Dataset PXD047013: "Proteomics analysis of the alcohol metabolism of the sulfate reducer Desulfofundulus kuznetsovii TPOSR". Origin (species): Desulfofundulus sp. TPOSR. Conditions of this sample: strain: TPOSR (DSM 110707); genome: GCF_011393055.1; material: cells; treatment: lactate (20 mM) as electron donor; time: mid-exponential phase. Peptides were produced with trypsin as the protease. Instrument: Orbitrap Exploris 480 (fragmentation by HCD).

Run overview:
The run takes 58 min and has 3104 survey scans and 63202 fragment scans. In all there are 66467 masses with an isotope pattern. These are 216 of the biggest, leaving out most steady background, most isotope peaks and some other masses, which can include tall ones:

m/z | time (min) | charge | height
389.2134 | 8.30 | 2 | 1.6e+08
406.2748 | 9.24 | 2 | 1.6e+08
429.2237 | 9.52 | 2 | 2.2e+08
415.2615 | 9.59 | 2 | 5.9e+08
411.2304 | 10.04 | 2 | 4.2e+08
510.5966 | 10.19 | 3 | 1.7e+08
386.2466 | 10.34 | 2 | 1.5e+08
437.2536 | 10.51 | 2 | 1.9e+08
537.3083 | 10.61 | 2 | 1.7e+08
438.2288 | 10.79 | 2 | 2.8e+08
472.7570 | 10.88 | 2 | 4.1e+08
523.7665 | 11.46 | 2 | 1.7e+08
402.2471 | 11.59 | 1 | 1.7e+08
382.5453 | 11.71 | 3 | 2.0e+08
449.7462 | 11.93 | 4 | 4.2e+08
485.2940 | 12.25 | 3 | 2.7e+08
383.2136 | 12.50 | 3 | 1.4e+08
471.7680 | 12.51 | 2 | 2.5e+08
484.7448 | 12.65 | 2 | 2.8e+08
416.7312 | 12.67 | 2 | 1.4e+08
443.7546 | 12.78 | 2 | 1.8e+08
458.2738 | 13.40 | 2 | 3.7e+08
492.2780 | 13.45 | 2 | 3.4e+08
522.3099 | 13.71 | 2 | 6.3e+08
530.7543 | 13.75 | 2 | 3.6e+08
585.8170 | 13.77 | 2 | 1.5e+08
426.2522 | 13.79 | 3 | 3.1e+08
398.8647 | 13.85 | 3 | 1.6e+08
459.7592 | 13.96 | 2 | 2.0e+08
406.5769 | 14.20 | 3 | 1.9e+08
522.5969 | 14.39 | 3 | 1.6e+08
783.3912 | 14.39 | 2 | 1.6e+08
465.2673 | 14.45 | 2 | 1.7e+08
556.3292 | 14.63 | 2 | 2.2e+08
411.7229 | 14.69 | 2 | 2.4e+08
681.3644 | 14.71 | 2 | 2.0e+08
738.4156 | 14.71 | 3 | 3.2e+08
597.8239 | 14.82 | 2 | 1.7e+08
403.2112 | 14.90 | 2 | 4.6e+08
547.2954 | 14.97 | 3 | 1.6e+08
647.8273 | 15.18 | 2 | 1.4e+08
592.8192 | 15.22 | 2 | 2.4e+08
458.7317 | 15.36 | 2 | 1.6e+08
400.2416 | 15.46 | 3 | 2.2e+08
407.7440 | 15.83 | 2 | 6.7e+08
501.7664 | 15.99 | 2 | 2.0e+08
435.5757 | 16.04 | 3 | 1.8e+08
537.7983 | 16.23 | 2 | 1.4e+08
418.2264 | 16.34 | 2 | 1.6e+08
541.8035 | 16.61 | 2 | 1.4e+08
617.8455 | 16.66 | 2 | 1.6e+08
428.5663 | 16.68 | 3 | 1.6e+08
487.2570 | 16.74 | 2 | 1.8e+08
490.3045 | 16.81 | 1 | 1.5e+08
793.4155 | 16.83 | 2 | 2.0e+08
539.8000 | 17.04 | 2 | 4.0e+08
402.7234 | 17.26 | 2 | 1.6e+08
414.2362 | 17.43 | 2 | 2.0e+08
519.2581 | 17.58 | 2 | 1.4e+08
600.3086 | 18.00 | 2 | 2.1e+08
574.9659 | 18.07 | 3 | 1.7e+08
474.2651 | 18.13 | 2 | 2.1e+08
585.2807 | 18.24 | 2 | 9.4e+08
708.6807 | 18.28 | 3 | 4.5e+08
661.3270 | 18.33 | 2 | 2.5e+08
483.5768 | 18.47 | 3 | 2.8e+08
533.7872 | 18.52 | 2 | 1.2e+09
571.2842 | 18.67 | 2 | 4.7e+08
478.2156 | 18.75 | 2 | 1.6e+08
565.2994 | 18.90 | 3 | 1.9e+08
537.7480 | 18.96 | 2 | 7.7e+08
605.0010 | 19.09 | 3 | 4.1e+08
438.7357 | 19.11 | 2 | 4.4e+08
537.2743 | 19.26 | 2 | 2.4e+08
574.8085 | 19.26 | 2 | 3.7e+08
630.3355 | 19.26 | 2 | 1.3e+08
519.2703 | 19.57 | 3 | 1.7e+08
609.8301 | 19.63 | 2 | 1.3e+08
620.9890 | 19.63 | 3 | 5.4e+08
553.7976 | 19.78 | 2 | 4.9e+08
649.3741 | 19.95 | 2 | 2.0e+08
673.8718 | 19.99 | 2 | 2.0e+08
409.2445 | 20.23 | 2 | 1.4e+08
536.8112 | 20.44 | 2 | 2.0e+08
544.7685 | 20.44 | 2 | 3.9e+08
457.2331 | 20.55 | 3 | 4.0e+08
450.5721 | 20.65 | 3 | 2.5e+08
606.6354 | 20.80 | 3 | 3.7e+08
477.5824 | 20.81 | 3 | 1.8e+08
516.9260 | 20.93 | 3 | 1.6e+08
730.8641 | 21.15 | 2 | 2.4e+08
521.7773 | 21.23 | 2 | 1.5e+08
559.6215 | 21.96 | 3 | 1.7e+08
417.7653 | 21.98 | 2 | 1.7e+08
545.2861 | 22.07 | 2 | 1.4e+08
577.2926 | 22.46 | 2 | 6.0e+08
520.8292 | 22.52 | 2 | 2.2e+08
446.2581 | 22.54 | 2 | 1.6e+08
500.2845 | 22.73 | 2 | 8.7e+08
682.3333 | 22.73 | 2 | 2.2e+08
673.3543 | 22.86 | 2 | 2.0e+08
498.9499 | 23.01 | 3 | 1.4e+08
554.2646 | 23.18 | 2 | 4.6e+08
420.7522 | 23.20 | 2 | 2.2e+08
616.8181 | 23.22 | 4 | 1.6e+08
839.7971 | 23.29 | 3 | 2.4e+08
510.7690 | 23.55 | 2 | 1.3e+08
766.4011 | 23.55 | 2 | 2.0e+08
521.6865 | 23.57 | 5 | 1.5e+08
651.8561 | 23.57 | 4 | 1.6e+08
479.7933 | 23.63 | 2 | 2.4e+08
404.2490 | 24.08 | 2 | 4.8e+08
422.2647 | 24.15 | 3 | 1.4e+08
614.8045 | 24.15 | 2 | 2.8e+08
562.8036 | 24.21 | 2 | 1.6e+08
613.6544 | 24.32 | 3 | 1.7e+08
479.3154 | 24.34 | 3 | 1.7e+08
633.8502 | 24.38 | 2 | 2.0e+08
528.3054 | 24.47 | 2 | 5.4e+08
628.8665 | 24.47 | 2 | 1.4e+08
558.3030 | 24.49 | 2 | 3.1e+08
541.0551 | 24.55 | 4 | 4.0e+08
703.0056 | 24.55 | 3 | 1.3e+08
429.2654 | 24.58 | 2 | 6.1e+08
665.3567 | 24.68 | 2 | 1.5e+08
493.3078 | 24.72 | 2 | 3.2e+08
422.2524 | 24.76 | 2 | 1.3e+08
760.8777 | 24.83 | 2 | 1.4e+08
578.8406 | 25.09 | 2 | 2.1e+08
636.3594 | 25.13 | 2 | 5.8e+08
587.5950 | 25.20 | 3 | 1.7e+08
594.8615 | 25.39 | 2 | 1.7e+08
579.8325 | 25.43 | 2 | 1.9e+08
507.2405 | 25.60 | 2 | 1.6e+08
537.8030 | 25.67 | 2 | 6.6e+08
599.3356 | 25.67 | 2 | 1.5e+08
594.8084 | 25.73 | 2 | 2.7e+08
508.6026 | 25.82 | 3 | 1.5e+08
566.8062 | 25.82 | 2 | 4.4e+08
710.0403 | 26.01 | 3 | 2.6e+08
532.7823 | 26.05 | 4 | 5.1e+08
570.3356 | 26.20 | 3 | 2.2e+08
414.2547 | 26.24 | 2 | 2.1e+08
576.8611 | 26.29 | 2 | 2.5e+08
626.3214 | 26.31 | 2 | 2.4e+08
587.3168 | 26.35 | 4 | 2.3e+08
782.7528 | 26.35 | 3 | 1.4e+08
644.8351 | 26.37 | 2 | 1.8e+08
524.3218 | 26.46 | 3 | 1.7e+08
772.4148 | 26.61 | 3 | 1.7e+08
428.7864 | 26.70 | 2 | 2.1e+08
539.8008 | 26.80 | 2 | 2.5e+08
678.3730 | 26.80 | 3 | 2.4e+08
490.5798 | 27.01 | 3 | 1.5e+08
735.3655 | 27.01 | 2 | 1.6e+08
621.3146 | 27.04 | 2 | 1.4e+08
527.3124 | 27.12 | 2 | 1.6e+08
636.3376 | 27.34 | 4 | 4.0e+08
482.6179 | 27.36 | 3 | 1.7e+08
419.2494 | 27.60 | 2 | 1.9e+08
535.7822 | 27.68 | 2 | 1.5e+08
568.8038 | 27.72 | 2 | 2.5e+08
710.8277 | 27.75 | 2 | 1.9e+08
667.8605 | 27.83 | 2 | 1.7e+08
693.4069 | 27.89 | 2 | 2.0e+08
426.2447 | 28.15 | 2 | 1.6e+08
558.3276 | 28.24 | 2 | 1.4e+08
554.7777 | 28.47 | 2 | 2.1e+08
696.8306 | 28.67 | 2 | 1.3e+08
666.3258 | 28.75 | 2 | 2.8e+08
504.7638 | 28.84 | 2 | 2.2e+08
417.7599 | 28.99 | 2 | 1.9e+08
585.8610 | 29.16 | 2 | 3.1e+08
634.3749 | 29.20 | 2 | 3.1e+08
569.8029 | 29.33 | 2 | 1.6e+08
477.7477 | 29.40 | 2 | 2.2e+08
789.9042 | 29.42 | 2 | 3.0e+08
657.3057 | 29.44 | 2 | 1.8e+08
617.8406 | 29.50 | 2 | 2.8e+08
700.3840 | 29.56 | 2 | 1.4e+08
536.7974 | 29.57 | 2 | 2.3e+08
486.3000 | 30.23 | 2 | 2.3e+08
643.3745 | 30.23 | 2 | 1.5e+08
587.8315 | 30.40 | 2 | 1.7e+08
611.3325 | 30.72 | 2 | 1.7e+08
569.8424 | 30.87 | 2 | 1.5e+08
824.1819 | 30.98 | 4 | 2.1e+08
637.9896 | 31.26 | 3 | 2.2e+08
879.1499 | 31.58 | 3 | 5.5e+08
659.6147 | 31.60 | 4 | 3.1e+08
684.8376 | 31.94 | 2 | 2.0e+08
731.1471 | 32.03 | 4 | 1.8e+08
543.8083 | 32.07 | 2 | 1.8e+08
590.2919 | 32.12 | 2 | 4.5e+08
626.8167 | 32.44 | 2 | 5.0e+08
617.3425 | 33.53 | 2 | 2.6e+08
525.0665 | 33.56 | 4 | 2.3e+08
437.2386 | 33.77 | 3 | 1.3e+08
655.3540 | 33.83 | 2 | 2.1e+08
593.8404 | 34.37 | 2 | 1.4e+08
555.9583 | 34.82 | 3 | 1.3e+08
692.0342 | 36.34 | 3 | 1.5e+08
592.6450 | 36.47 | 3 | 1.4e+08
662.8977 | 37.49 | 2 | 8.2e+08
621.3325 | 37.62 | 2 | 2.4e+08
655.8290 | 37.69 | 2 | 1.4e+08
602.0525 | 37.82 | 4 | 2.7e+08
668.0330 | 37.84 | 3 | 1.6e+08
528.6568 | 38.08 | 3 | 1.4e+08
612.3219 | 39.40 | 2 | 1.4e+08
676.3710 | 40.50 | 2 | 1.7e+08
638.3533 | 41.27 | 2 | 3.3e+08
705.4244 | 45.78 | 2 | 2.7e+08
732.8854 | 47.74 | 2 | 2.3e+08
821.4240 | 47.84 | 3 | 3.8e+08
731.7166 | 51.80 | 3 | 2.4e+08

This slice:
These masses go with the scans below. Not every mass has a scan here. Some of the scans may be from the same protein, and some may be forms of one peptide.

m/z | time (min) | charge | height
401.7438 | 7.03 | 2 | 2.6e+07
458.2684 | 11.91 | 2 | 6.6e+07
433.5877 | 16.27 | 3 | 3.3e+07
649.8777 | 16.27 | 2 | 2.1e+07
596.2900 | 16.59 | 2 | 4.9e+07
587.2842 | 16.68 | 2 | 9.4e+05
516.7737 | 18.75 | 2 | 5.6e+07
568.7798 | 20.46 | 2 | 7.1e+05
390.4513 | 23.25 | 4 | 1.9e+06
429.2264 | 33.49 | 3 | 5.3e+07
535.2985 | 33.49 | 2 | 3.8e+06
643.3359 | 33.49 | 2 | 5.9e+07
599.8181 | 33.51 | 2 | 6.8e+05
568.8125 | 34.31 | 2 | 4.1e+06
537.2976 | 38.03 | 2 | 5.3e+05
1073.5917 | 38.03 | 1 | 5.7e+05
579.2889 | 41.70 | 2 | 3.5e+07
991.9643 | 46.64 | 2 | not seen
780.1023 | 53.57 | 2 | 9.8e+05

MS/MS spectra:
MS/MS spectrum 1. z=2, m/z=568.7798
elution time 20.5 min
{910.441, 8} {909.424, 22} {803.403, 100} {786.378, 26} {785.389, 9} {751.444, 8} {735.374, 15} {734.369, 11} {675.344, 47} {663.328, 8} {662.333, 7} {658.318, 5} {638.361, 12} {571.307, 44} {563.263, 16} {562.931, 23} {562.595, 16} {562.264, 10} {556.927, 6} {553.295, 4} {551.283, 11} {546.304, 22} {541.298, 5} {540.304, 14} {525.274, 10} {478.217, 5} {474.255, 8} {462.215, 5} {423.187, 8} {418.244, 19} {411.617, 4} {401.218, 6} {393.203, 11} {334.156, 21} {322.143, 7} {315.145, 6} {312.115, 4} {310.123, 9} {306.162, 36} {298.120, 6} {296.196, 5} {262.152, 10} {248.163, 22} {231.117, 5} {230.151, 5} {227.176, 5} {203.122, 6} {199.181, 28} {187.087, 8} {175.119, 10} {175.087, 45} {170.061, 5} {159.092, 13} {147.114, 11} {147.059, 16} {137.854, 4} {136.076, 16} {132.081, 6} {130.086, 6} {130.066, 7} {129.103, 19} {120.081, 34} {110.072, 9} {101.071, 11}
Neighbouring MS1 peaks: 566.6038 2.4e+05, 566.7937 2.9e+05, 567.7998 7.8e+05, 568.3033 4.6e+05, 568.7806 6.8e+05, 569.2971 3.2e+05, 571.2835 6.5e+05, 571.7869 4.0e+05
Peaks accounted for:
- 175.12: y1+ +R
- 262.15: y2+ +S
- 418.24: y4+ +GV
- 546.30: y5+ +Q
- 675.34: y6+ +E
- 803.40: y7+ +Q
- 334.16: b2+ +FW
- 462.22: b3+ +Q
- 401.22: y4-NH3+
- 658.32: y6-NH3+
- 785.39: y7-H2O+
- 786.38: y7-NH3+
- 393.20: y7-H2O++
- 306.16: a2+
- 315.15: int(WQ)
- 101.07: Imm-Q
- 120.08: Imm-F
- 159.09: Imm-W
Best hit: FWQEQGVSR
Estimated probability: 99%
Protein: Putative protease (SAMN02745219_02275, A0A1M6ICP2, Desulfofundulus thermosubterraneus)

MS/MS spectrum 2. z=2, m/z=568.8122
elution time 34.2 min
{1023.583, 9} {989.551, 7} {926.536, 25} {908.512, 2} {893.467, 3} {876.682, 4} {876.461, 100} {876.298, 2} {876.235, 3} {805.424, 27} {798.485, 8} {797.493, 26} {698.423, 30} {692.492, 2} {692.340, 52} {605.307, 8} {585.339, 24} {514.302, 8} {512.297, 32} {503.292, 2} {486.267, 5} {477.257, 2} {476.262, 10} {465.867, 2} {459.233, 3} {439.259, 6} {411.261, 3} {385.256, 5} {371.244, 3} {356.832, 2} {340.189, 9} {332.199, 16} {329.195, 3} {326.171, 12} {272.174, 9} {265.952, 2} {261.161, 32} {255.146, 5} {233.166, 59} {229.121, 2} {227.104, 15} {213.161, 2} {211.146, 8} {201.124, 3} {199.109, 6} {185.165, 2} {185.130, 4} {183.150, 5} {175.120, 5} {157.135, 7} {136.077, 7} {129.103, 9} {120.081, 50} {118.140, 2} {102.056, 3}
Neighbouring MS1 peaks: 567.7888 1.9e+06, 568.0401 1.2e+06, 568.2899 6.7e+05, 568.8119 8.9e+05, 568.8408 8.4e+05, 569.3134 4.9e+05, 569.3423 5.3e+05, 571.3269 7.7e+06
Peaks accounted for:
- 175.12: y1+ +R
- 805.42: y7+
- 876.46: y8+ +A
- 989.55: y9+ +I
- 261.16: b2+ +FI
- 332.20: b3+ +A
- 486.27: y9-H2O++
- 233.17: a2+
- 157.14: int(IA-CO)
- 185.13: int(IA)
- 201.12: int(VE-CO)
- 229.12: int(VE)
- 102.06: Imm-E
- 120.08: Imm-F
Best hit: FIASMVEIAR
Estimated probability: 30%
Protein: Probable glycine dehydrogenase (decarboxylating) subunit 2 (gcvPB, A0A1M6KWZ0, Desulfofundulus thermosubterraneus), if the peptide is right
Further peaks fit a co-eluting peptide: LPEVLAEIPR/2 at m/z 568.84, with b2+ 211.15, y2+ 272.17, b3+ 340.19, y3+ 385.26, b4+ 439.26, y4+ 514.30, y5+ 585.34, y6+ 698.42, y7+ 797.49, y8+ 926.54, y9+ 1023.58

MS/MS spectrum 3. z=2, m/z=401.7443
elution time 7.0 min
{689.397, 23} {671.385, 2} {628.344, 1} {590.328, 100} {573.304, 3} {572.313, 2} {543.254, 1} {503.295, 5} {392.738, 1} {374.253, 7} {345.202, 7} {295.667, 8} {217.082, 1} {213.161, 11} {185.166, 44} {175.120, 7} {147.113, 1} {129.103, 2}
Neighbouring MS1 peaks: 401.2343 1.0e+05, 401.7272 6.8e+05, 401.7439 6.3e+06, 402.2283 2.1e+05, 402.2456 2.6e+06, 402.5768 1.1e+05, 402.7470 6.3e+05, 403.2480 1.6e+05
Peaks accounted for:
- 175.12: y1+ +R
- 374.25: y3+ +AK
- 503.30: y4+ +E
- 590.33: y5+ +S
- 295.67: y5++
- 689.40: y6+ +V
- 345.20: y6++
- 213.16: b2+ +IV
- 572.31: y5-H2O+
- 573.30: y5-NH3+
- 671.39: y6-H2O+
- 185.17: a2+
- 392.74: parent-H2O++
- 217.08: int(SE)
Best hit: IVSEAKR
Estimated probability: 99%
Protein: a variant or close relative of Formiminotetrahydrofolate cyclodeaminase (SAMN02745219_02209, A0A1M6I5P9, Desulfofundulus thermosubterraneus)

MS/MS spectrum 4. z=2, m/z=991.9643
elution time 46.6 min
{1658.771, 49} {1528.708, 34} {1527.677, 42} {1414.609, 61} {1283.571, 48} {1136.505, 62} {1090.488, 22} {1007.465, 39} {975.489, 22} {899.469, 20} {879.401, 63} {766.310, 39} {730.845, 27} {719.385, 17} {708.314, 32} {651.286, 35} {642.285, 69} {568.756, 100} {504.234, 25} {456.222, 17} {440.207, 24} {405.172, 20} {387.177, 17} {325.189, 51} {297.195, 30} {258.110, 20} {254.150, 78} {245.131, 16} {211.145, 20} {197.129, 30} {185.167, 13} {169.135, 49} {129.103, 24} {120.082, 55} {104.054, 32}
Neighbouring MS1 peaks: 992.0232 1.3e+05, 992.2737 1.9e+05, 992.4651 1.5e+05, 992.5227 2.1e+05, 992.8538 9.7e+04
Peaks accounted for: nothing assigned
Best hit: no peptide assigned

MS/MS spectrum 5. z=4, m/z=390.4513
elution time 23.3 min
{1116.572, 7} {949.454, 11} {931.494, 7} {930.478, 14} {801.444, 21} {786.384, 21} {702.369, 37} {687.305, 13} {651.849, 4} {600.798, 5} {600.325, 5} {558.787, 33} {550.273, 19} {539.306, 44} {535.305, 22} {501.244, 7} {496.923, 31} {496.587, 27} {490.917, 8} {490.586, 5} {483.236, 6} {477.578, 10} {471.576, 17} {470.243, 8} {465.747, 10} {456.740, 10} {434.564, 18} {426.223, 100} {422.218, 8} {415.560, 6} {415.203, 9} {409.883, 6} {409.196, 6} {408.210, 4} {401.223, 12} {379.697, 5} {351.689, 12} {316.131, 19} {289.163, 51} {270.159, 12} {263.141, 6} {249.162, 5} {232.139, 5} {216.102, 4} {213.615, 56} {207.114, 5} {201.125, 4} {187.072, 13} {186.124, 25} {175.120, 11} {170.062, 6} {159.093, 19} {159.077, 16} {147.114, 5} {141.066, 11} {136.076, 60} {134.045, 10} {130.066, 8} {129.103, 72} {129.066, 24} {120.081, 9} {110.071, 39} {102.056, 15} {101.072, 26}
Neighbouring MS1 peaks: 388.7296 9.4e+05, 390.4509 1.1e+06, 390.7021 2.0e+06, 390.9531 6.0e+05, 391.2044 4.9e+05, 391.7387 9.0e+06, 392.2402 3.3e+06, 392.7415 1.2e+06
Peaks accounted for:
- 175.12: y1+ +R
- 232.14: y2+ +G
- 289.16: y3+ +G
- 426.22: y4+ +H
- 213.62: y4++
- 539.31: y5+ +I
- 270.16: y5++
- 702.37: y6+ +Y
- 351.69: y6++
- 801.44: y7+ +V
- 401.22: y7++
- 930.48: y8+ +E
- 465.75: y8++
- 1116.57: y9+ +W
- 558.79: y9++
- 415.56: y10+++ +K
- 434.56: y11+++ +G
- 477.58: y12+++ +E
- 496.59: y13+++ +G
- 129.07: b2+ +AG
- 408.21: y4-H2O+
- 409.20: y4-NH3+
- 456.74: y8-H2O++
- 550.27: y9-NH3++
- 101.07: a2+
- 159.08: int(GE-CO)
- 186.12: int(GK)
- 187.07: int(GE)
- 263.14: int(VY)
- 316.13: int(WE)
- 501.24: int(EGKW)
- 102.06: Imm-E
- 110.07: Imm-H
- 136.08: Imm-Y
- 159.09: Imm-W
- 496.92: y13+++ M+1
Best hit: AGEGKWEVYIHGGR
Estimated probability: 99%
Protein: Imidazole glycerol phosphate synthase subunit HisF (hisF, A0A1M6IUI9, Desulfofundulus thermosubterraneus)

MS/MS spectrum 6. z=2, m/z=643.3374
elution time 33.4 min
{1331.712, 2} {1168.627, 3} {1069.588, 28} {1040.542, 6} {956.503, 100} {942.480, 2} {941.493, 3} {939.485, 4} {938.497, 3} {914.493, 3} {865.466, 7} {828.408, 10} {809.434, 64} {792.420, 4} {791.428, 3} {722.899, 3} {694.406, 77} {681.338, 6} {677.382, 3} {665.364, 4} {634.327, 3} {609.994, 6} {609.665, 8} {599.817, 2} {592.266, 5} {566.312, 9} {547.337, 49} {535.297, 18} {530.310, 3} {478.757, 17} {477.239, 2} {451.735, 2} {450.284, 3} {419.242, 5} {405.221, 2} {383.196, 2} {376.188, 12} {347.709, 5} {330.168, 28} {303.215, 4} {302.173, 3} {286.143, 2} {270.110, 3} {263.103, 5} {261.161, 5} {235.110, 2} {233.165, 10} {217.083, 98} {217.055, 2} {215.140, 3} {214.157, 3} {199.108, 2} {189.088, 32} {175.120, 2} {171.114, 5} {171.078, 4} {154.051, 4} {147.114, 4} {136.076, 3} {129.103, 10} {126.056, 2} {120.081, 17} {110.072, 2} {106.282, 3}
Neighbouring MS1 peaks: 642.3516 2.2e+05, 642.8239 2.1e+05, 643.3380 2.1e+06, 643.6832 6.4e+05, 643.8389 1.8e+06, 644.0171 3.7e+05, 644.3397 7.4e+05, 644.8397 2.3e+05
Peaks accounted for:
- 147.11: y1+ +K
- 303.22: y2+ +R
- 450.28: y3+ +F
- 547.34: y4+ +P
- 694.41: y5+ +F
- 347.71: y5++
- 809.43: y6+ +D
- 405.22: y6++
- 956.50: y7+ +F
- 478.76: y7++
- 1069.59: y8+ +I
- 535.30: y8++
- 599.82: y9++ +E
- 217.08: b2+ +SE
- 330.17: b3+ +I
- 477.24: b4+ +F
- 592.27: b5+ +D
- 129.10: y1-H2O+
- 530.31: y4-NH3+
- 677.38: y5-NH3+
- 791.43: y6-H2O+
- 938.50: y7-H2O+
- 939.49: y7-NH3+
- 189.09: a2+
- 302.17: a3+
- 634.33: parent-H2O++
- 233.17: int(IF-CO)
- 235.11: int(FD-CO)
- 261.16: int(IF)
- 263.10: int(FD)
- 376.19: int(IFD)
- 120.08: Imm-F
Best hit: SEIFDFPFRK
Estimated probability: 99%
Protein: Formiminotetrahydrofolate cyclodeaminase (SAMN02745219_02209, A0A1M6I5P9, Desulfofundulus thermosubterraneus)

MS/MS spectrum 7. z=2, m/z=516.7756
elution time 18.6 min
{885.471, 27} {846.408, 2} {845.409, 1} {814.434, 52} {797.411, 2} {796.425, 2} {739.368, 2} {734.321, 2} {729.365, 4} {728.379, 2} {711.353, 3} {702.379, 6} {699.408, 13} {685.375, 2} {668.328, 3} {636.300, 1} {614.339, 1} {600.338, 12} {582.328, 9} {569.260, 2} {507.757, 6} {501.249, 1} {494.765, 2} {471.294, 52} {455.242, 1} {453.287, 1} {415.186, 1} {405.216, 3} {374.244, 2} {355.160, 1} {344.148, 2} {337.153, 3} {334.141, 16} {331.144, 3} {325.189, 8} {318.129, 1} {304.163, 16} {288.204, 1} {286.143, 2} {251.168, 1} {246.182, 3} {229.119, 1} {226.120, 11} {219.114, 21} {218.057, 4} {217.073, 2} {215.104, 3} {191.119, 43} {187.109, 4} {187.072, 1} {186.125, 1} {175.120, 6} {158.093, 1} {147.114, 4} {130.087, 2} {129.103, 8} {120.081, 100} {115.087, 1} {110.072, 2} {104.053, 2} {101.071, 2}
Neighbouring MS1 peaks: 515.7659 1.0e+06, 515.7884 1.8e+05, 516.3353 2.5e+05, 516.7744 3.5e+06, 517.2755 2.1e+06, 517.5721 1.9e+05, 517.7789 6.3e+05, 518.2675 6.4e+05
Peaks accounted for:
- 147.11: y1+ +K
- 246.18: y2+ +V
- 374.24: y3+ +Q
- 471.29: y4+ +P
- 600.34: y5+ +E
- 699.41: y6+ +V
- 814.43: y7+ +D
- 885.47: y8+ +A
- 219.11: b2+ +FA
- 334.14: b3+ +D
- 129.10: y1-H2O+
- 130.09: y1-NH3+
- 453.29: y4-H2O+
- 582.33: y5-H2O+
- 796.43: y7-H2O+
- 797.41: y7-NH3+
- 191.12: a2+
- 187.07: int(AD)
- 187.11: int(DV-CO)
- 215.10: int(DV)
- 226.12: int(PQ)
- 229.12: int(VE)
- 286.14: int(ADV)
- 325.19: int(PQV)
- 337.15: int(EPQ-H2O)
- 344.15: int(DVE)
- 355.16: int(EPQ)
- 415.19: int(ADVE)
- 101.07: Imm-Q
- 120.08: Imm-F
Best hit: FADVEPQVK
Estimated probability: 99%
Protein: Formiminotetrahydrofolate cyclodeaminase (SAMN02745219_02209, A0A1M6I5P9, Desulfofundulus thermosubterraneus)

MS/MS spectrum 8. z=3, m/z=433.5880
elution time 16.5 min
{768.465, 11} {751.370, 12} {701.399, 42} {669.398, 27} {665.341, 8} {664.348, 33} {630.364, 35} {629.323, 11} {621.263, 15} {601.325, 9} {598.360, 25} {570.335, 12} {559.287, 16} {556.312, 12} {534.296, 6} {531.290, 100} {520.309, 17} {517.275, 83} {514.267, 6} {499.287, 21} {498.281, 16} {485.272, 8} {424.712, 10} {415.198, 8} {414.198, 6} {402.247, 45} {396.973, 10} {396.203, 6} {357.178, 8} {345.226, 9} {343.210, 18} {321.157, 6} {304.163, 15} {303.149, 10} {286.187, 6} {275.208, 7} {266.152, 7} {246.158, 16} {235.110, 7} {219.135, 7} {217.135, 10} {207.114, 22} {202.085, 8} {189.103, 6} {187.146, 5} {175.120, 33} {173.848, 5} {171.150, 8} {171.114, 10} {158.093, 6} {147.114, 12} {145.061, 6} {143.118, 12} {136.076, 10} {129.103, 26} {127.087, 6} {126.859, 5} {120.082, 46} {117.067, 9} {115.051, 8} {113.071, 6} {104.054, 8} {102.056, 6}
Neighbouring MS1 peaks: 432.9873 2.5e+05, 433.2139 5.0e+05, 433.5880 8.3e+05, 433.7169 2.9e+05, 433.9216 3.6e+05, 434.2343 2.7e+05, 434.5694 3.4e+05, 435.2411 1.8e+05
Peaks accounted for:
- 175.12: y1+ +R
- 304.16: y2+ +E
- 531.29: y4+ +VQ
- 266.15: y4++
- 630.36: y5+ +V
- 701.40: y6+ +A
- 499.29: b5+
- 598.36: b6+ +V
- 669.40: b7+ +A
- 768.47: b8+ +V
- 158.09: y1-NH3+
- 415.20: y3-NH3+
- 514.27: y4-NH3+
- 357.18: int(VQE)
- 102.06: Imm-E
Best hit: LKDAAVAVVQER
Estimated probability: 99%
Protein: Formiminotetrahydrofolate cyclodeaminase (SAMN02745219_02209, A0A1M6I5P9, Desulfofundulus thermosubterraneus)
Further peaks fit a co-eluting peptide: GRVNAMITDPAR/3 at m/z 434.23, with y2+ 246.16, y3+ 343.21, b5+ 498.28, y5+ 559.29, b6+ 629.32

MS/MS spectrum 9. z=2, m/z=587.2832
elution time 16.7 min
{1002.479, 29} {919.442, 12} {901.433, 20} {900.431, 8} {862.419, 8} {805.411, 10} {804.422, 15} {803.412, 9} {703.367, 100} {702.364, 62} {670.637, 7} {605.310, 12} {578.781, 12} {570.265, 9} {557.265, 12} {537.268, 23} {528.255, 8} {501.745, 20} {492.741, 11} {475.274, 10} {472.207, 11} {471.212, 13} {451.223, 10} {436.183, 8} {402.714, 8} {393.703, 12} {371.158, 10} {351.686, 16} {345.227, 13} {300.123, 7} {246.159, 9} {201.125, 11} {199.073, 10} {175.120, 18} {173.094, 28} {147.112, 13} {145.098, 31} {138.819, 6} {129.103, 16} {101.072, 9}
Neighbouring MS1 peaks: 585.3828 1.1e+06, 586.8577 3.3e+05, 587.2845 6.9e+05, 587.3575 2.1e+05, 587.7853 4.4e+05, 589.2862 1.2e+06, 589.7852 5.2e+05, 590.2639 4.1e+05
Peaks accounted for:
- 175.12: y1+ +R
- 246.16: y2+ +A
- 345.23: y3+ +V
- 605.31: y5+ +ME
- 702.36: y6+ +P
- 351.69: y6++
- 803.41: y7+ +T
- 900.43: y8+ +D(-h2o)
- 173.09: b2+ +TA
- 371.16: b4+ +TD(-h2o)
- 472.21: b5+ +T
- 145.10: a2+
- 300.12: int(TD(-h2o)T)
- 528.26: int(PMEVA)
Best hit: TATD(-h2o)TPMEVAR
Estimated probability: 75%
Lower-ranked matches: TAT(-h2o)DTPMEVAR [10%]
The peaks do not settle the modification site.
Protein: Formiminotetrahydrofolate cyclodeaminase (SAMN02745219_02209, A0A1M6I5P9, Desulfofundulus thermosubterraneus)

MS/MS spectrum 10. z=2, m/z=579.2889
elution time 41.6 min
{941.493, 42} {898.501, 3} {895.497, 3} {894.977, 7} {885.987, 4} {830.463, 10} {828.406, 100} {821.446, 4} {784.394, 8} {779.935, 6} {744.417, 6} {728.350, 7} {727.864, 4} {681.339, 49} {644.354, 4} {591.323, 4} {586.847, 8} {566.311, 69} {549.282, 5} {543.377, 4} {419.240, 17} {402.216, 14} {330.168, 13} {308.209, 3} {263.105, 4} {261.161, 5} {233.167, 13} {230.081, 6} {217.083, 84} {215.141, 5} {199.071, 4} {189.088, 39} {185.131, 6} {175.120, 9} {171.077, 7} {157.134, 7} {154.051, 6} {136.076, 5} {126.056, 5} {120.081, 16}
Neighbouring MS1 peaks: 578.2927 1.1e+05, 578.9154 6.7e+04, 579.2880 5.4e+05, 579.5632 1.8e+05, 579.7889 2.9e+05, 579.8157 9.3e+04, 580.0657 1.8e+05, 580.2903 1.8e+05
Against scan 6, the neutral mass is about 128.10 Da lighter. Recurring here: scan 6's b2+ and b3+. Shifted by that mass: scan 6's y2+ to 175.12 (y1+ here), y4+ to 419.24 (y3+ here), y5+ to 566.31 (y4+ here), y6+ to 681.34 (y5+ here), y7+ to 828.41 (y6+ here).
Peaks accounted for:
- 175.12: y1+ +R
- 419.24: y3+ +PF
- 566.31: y4+ +F
- 681.34: y5+ +D
- 828.41: y6+ +F
- 941.49: y7+ +I
- 217.08: b2+ +SE
- 330.17: b3+ +I
- 402.22: y3-NH3+
- 549.28: y4-NH3+
- 199.07: b2-H2O+
- 189.09: a2+
- 233.17: int(IF-CO)
- 261.16: int(IF)
- 263.11: int(FD)
- 120.08: Imm-F
Best hit: SEIFDFPFR
Estimated probability: 99%
Protein: Formiminotetrahydrofolate cyclodeaminase (SAMN02745219_02209, A0A1M6I5P9, Desulfofundulus thermosubterraneus)

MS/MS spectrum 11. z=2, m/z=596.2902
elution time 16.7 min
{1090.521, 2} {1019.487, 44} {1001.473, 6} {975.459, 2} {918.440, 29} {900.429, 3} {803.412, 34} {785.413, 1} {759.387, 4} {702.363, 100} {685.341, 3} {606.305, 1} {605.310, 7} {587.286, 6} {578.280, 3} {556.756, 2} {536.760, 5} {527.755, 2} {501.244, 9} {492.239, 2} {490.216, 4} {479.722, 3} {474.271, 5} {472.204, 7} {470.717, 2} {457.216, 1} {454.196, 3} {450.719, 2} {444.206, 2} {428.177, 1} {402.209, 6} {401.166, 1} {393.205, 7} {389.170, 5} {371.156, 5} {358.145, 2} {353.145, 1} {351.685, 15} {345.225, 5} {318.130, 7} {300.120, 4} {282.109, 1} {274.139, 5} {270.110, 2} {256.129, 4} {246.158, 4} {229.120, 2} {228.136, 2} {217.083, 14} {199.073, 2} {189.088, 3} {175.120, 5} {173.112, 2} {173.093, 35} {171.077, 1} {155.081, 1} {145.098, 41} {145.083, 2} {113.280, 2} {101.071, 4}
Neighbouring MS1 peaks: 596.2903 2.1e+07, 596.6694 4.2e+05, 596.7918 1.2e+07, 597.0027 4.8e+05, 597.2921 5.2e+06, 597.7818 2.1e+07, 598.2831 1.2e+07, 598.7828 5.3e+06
Peaks accounted for:
- 175.12: y1+ +R
- 246.16: y2+ +A
- 345.23: y3+ +V
- 474.27: y4+ +E
- 605.31: y5+ +M
- 702.36: y6+ +P
- 351.69: y6++
- 803.41: y7+ +T
- 402.21: y7++
- 918.44: y8+ +D
- 1019.49: y9+ +T
- 1090.52: y10+ +A
- 173.09: b2+ +TA
- 274.14: b3+ +T
- 389.17: b4+ +D
- 490.22: b5+ +T
- 685.34: y6-NH3+
- 393.21: y7-H2O++
- 900.43: y8-H2O+
- 450.72: y8-H2O++
- 1001.47: y9-H2O+
- 501.24: y9-H2O++
- 536.76: y10-H2O++
- 155.08: b2-H2O+
- 256.13: b3-H2O+
- 371.16: b4-H2O+
- 472.20: b5-H2O+
- 145.10: a2+
- 587.29: parent-H2O++
- 189.09: int(TD-CO)
- 199.07: int(TD-H2O)
- 217.08: int(TD)
- 229.12: int(EV)
- 300.12: int(TDT-H2O)
- 318.13: int(TDT)
- 358.15: int(PME)
- 457.22: int(PMEV)
Best hit: TATDTPMEVAR
Estimated probability: 99%
Protein: Formiminotetrahydrofolate cyclodeaminase (SAMN02745219_02209, A0A1M6I5P9, Desulfofundulus thermosubterraneus)

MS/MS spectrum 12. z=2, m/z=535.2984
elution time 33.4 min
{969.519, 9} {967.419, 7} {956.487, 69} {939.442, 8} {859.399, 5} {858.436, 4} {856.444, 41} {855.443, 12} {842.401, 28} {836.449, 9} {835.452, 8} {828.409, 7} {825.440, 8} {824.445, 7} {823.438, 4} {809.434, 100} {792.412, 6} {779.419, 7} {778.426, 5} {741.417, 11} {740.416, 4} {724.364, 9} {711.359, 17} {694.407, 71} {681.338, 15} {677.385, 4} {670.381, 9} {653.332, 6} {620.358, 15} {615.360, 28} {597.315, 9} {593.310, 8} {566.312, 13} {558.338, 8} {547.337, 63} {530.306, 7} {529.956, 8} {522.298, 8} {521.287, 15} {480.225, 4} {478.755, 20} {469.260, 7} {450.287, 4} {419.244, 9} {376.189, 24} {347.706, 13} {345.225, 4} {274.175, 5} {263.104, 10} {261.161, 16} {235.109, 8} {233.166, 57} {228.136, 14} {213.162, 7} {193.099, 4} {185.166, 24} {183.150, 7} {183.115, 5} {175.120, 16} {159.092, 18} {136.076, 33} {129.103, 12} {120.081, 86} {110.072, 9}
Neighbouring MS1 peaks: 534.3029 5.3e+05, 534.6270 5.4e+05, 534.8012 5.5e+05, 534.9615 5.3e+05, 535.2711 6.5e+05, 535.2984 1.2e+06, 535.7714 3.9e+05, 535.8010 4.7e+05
Against scan 6, the neutral mass is about 216.08 Da lighter. The two peak together, so the shorter may have broken off the longer in the ion source. The peaks in common include scan 6's y3+, y4+, y5+, y5++, y6+ and y7++. Moved by the same mass: that scan's b4+ to 261.16 (b2+ here), b5+ to 376.19 (b3+ here).
Peaks accounted for:
- 450.29: y3+ +FRK
- 547.34: y4+ +P
- 274.18: y4++
- 694.41: y5+ +F
- 347.71: y5++
- 809.43: y6+ +D
- 478.76: y7++ +F
- 261.16: b2+ +IF
- 376.19: b3+ +D
- 129.10: y1-H2O+
- 530.31: y4-NH3+
- 677.39: y5-NH3+
- 792.41: y6-NH3+
- 233.17: a2+
- 235.11: int(FD-CO)
- 263.10: int(FD)
- 120.08: Imm-F
Best hit: IFDFPFRK
Estimated probability: 99%
Protein: Formiminotetrahydrofolate cyclodeaminase (SAMN02745219_02209, A0A1M6I5P9, Desulfofundulus thermosubterraneus)

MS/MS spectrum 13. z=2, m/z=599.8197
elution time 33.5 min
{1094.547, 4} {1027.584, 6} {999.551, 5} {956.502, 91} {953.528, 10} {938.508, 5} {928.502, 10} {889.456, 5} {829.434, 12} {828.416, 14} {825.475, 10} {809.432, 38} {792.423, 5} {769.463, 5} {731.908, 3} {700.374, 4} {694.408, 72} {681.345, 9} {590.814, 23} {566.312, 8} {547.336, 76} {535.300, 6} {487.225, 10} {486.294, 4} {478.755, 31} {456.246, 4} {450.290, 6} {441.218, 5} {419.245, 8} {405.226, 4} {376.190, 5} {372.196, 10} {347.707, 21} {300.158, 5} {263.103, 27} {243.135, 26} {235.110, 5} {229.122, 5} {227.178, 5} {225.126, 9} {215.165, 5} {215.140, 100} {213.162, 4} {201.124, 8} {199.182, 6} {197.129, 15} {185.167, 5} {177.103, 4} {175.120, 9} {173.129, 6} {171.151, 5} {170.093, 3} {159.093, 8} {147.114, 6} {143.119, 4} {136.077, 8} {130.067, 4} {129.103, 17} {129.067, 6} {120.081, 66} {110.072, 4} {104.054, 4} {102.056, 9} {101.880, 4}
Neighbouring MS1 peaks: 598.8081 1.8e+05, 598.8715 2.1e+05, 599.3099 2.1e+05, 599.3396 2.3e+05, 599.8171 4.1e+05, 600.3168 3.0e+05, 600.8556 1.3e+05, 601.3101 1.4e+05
Compared with scan 6, the neutral mass is about 87.04 Da lighter. The two peak together, so the shorter may have broken off the longer in the ion source. Recurring here: scan 6's y4+, y5+, y5++, y6+, y6++, y7+, y7++ and y8++. Moved by the same mass: scan 6's b3+ to 243.14 (b2+ here).
Peaks accounted for:
- 147.11: y1+ +K
- 450.29: y3+ +FR
- 547.34: y4+ +P
- 694.41: y5+ +F
- 347.71: y5++
- 809.43: y6+ +D
- 405.23: y6++
- 956.50: y7+ +F
- 478.76: y7++
- 535.30: y8++ +I
- 243.14: b2+ +EI
- 129.10: y1-H2O+
- 792.42: y6-NH3+
- 938.51: y7-H2O+
- 225.13: b2-H2O+
- 372.20: b3-H2O+
- 487.23: b4-H2O+
- 102.06: a1+
- 215.14: a2+
- 590.81: parent-H2O++
- 235.11: int(FD-CO)
- 263.10: int(FD)
- 376.19: int(IFD)
- 120.08: Imm-F
Best hit: EIFDFPFRK
Estimated probability: 99%
Protein: Formiminotetrahydrofolate cyclodeaminase (SAMN02745219_02209, A0A1M6I5P9, Desulfofundulus thermosubterraneus)

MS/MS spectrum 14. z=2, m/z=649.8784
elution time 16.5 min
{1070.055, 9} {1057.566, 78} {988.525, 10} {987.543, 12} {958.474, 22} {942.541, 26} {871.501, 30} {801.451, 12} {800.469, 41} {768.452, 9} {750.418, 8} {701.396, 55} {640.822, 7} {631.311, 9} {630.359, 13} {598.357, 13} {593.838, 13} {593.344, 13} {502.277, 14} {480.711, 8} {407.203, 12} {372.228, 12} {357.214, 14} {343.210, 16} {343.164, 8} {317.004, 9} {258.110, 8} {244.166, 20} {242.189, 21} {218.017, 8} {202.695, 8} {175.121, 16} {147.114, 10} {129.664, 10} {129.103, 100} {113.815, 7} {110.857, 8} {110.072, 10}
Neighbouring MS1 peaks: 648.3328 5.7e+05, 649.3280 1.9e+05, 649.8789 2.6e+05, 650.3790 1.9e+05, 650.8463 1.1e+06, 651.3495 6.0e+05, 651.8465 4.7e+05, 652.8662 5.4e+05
Same neutral mass as scan 8, at another charge and at about the same time. Shared peaks include scan 8's b6+, y1+, y5+ and y6+.
Peaks accounted for:
- 175.12: y1+ +R
- 630.36: y5+
- 701.40: y6+ +A
- 800.47: y7+ +V
- 871.50: y8+ +A
- 942.54: y9+ +A
- 1057.57: y10+ +D
- 242.19: b2+ +LK
- 357.21: b3+ +D
- 598.36: b6+ +AAV
- 258.11: int(QE)
Best hit: LKDAAVAVVQER
Estimated probability: 99%
Protein: Formiminotetrahydrofolate cyclodeaminase (SAMN02745219_02209, A0A1M6I5P9, Desulfofundulus thermosubterraneus)

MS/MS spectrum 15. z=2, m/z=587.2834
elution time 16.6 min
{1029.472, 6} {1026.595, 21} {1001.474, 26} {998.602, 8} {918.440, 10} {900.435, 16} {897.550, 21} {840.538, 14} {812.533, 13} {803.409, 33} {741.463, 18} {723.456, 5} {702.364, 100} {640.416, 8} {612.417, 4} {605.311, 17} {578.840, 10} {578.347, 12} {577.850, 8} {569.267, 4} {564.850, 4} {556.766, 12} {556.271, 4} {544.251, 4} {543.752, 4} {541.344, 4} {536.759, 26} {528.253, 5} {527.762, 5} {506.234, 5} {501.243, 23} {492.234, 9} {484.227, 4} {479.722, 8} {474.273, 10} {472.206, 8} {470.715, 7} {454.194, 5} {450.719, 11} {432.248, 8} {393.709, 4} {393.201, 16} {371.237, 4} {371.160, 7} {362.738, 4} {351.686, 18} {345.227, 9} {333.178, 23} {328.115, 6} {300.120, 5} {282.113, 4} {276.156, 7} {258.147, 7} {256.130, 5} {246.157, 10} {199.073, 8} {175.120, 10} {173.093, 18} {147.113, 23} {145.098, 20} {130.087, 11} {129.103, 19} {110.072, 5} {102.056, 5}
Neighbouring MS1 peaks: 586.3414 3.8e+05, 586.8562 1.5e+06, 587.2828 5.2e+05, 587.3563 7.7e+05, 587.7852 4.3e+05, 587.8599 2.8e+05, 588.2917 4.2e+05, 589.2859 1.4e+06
Peaks accounted for:
- 175.12: y1+ +R
- 246.16: y2+ +A
- 345.23: y3+ +V
- 474.27: y4+ +E
- 605.31: y5+ +M
- 702.36: y6+ +P
- 351.69: y6++
- 803.41: y7+ +T
- 918.44: y8+ +D
- 1001.47: y9+ +T(-h2o)
- 501.24: y9++
- 536.76: y10++ +A
- 173.09: b2+ +TA
- 256.13: b3+ +T(-h2o)
- 371.16: b4+ +D
- 472.21: b5+ +T
- 569.27: b6+ +P
- 393.20: y7-H2O++
- 900.44: y8-H2O+
- 450.72: y8-H2O++
- 492.23: y9-H2O++
- 527.76: y10-H2O++
- 528.25: y10-NH3++
- 454.19: b5-H2O+
- 145.10: a2+
- 199.07: int(T(-h2o)D)
- 300.12: int(T(-h2o)DT)
- 102.06: Imm-E
Best hit: TAT(-h2o)DTPMEVAR
Estimated probability: 45%
Lower-ranked matches: TATD(-h2o)TPMEVAR [45%]
The peaks do not settle the modification site.
Protein: Formiminotetrahydrofolate cyclodeaminase (SAMN02745219_02209, A0A1M6I5P9, Desulfofundulus thermosubterraneus)

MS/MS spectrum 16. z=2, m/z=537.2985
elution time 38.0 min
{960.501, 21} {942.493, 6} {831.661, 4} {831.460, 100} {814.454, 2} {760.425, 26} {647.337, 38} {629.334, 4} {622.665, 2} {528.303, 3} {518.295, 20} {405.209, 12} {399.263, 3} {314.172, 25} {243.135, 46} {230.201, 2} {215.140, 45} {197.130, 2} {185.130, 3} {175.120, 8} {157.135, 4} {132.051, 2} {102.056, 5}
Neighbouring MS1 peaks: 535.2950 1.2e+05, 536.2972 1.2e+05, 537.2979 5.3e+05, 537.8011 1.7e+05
Peaks accounted for:
- 175.12: y1+ +R
- 405.21: y3+ +TE
- 518.30: y4+ +I
- 647.34: y5+ +E
- 760.43: y6+ +L
- 831.46: y7+ +A
- 960.50: y8+ +E
- 243.14: b2+ +LE
- 314.17: b3+ +A
- 629.33: y5-H2O+
- 942.49: y8-H2O+
- 215.14: a2+
- 157.14: int(AL-CO)
- 185.13: int(AL)
- 102.06: Imm-E
Best hit: LEALEITER
Estimated probability: 99%
Protein: Formiminotetrahydrofolate cyclodeaminase (SAMN02745219_02209, A0A1M6I5P9, Desulfofundulus thermosubterraneus)

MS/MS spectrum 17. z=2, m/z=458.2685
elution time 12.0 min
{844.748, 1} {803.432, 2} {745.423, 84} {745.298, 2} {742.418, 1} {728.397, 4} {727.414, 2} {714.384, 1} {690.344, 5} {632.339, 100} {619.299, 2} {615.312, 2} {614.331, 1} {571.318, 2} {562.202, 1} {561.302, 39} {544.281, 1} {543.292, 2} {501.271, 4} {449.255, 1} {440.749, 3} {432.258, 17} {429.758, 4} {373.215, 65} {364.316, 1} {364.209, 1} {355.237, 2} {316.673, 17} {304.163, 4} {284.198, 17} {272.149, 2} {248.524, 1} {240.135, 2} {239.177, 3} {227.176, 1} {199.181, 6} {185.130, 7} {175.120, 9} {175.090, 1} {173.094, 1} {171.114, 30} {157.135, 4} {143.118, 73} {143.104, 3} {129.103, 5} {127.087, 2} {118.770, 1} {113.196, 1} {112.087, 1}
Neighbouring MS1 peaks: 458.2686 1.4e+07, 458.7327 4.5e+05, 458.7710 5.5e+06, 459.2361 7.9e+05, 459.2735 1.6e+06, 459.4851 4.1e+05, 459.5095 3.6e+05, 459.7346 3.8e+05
Peaks accounted for:
- 175.12: y1+ +R
- 304.16: y2+ +E
- 432.26: y3+ +K
- 561.30: y4+ +E
- 632.34: y5+ +A
- 316.67: y5++
- 745.42: y6+ +L
- 373.22: y6++
- 429.76: y7++ +I
- 171.11: b2+ +GI
- 284.20: b3+ +L
- 355.24: b4+ +A
- 543.29: y4-H2O+
- 272.15: y4-H2O++
- 614.33: y5-H2O+
- 615.31: y5-NH3+
- 727.41: y6-H2O+
- 728.40: y6-NH3+
- 364.21: y6-H2O++
- 143.12: a2+
- 157.14: int(LA-CO)
- 185.13: int(LA)
- 199.18: int(IL-CO)
- 227.18: int(IL)
- 112.09: Imm-R-NH3
Best hit: GILAEKER
Estimated probability: 99%
Protein: Formiminotetrahydrofolate cyclodeaminase (SAMN02745219_02209, A0A1M6I5P9, Desulfofundulus thermosubterraneus)

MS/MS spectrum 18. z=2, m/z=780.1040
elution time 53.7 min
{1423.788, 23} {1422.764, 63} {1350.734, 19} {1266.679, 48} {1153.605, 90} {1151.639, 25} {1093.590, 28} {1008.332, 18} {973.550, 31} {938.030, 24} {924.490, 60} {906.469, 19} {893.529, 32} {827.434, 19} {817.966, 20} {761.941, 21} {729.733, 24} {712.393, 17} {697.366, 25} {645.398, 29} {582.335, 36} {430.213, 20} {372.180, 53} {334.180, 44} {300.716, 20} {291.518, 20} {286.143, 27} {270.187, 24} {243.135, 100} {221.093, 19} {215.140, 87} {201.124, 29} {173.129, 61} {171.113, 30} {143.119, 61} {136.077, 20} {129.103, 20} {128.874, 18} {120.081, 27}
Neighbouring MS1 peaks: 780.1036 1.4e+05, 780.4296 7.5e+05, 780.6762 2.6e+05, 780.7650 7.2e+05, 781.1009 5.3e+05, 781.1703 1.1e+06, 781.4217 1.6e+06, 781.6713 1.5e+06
Peaks accounted for: nothing assigned
Best hit: no confident match

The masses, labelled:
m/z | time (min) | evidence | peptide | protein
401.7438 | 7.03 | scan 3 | IVSEAKR | a variant or close relative of Formiminotetrahydrofolate cyclodeaminase (A0A1M6I5P9)
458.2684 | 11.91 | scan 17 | GILAEKER | Formiminotetrahydrofolate cyclodeaminase (A0A1M6I5P9)
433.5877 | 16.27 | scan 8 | LKDAAVAVVQER | Formiminotetrahydrofolate cyclodeaminase (A0A1M6I5P9)
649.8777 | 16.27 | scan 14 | LKDAAVAVVQER | Formiminotetrahydrofolate cyclodeaminase (A0A1M6I5P9)
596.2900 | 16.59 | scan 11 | TATDTPMEVAR | Formiminotetrahydrofolate cyclodeaminase (A0A1M6I5P9)
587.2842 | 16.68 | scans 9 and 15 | TATD(-h2o)TPMEVAR (site uncertain) | Formiminotetrahydrofolate cyclodeaminase (A0A1M6I5P9)
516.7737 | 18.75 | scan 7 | FADVEPQVK | Formiminotetrahydrofolate cyclodeaminase (A0A1M6I5P9)
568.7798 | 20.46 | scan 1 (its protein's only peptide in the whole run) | FWQEQGVSR | Putative protease (A0A1M6ICP2) (rests on one peptide)
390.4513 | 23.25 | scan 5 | AGEGKWEVYIHGGR | hisF
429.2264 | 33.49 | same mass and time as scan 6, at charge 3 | SEIFDFPFRK | Formiminotetrahydrofolate cyclodeaminase (A0A1M6I5P9)
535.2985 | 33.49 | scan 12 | IFDFPFRK | Formiminotetrahydrofolate cyclodeaminase (A0A1M6I5P9)
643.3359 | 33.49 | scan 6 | SEIFDFPFRK | Formiminotetrahydrofolate cyclodeaminase (A0A1M6I5P9)
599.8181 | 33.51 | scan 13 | EIFDFPFRK | Formiminotetrahydrofolate cyclodeaminase (A0A1M6I5P9)
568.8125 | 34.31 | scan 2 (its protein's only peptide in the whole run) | FIASMVEIAR (only a guess) | gcvPB, if the peptide is right (rests on one peptide)
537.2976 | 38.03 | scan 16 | LEALEITER | Formiminotetrahydrofolate cyclodeaminase (A0A1M6I5P9)
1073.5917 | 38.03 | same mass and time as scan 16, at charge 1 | LEALEITER | Formiminotetrahydrofolate cyclodeaminase (A0A1M6I5P9)
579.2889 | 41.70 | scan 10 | SEIFDFPFR | Formiminotetrahydrofolate cyclodeaminase (A0A1M6I5P9)
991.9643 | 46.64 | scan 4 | unlabelled | -
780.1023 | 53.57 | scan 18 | unlabelled | -

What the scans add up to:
- Scans 3, 6, 7, 8, 9, 10, 11, 12, 13, 14, 15, 16 and 17: 10 peptides of Formiminotetrahydrofolate cyclodeaminase (SAMN02745219_02209, A0A1M6I5P9, Desulfofundulus thermosubterraneus) or of its close relatives.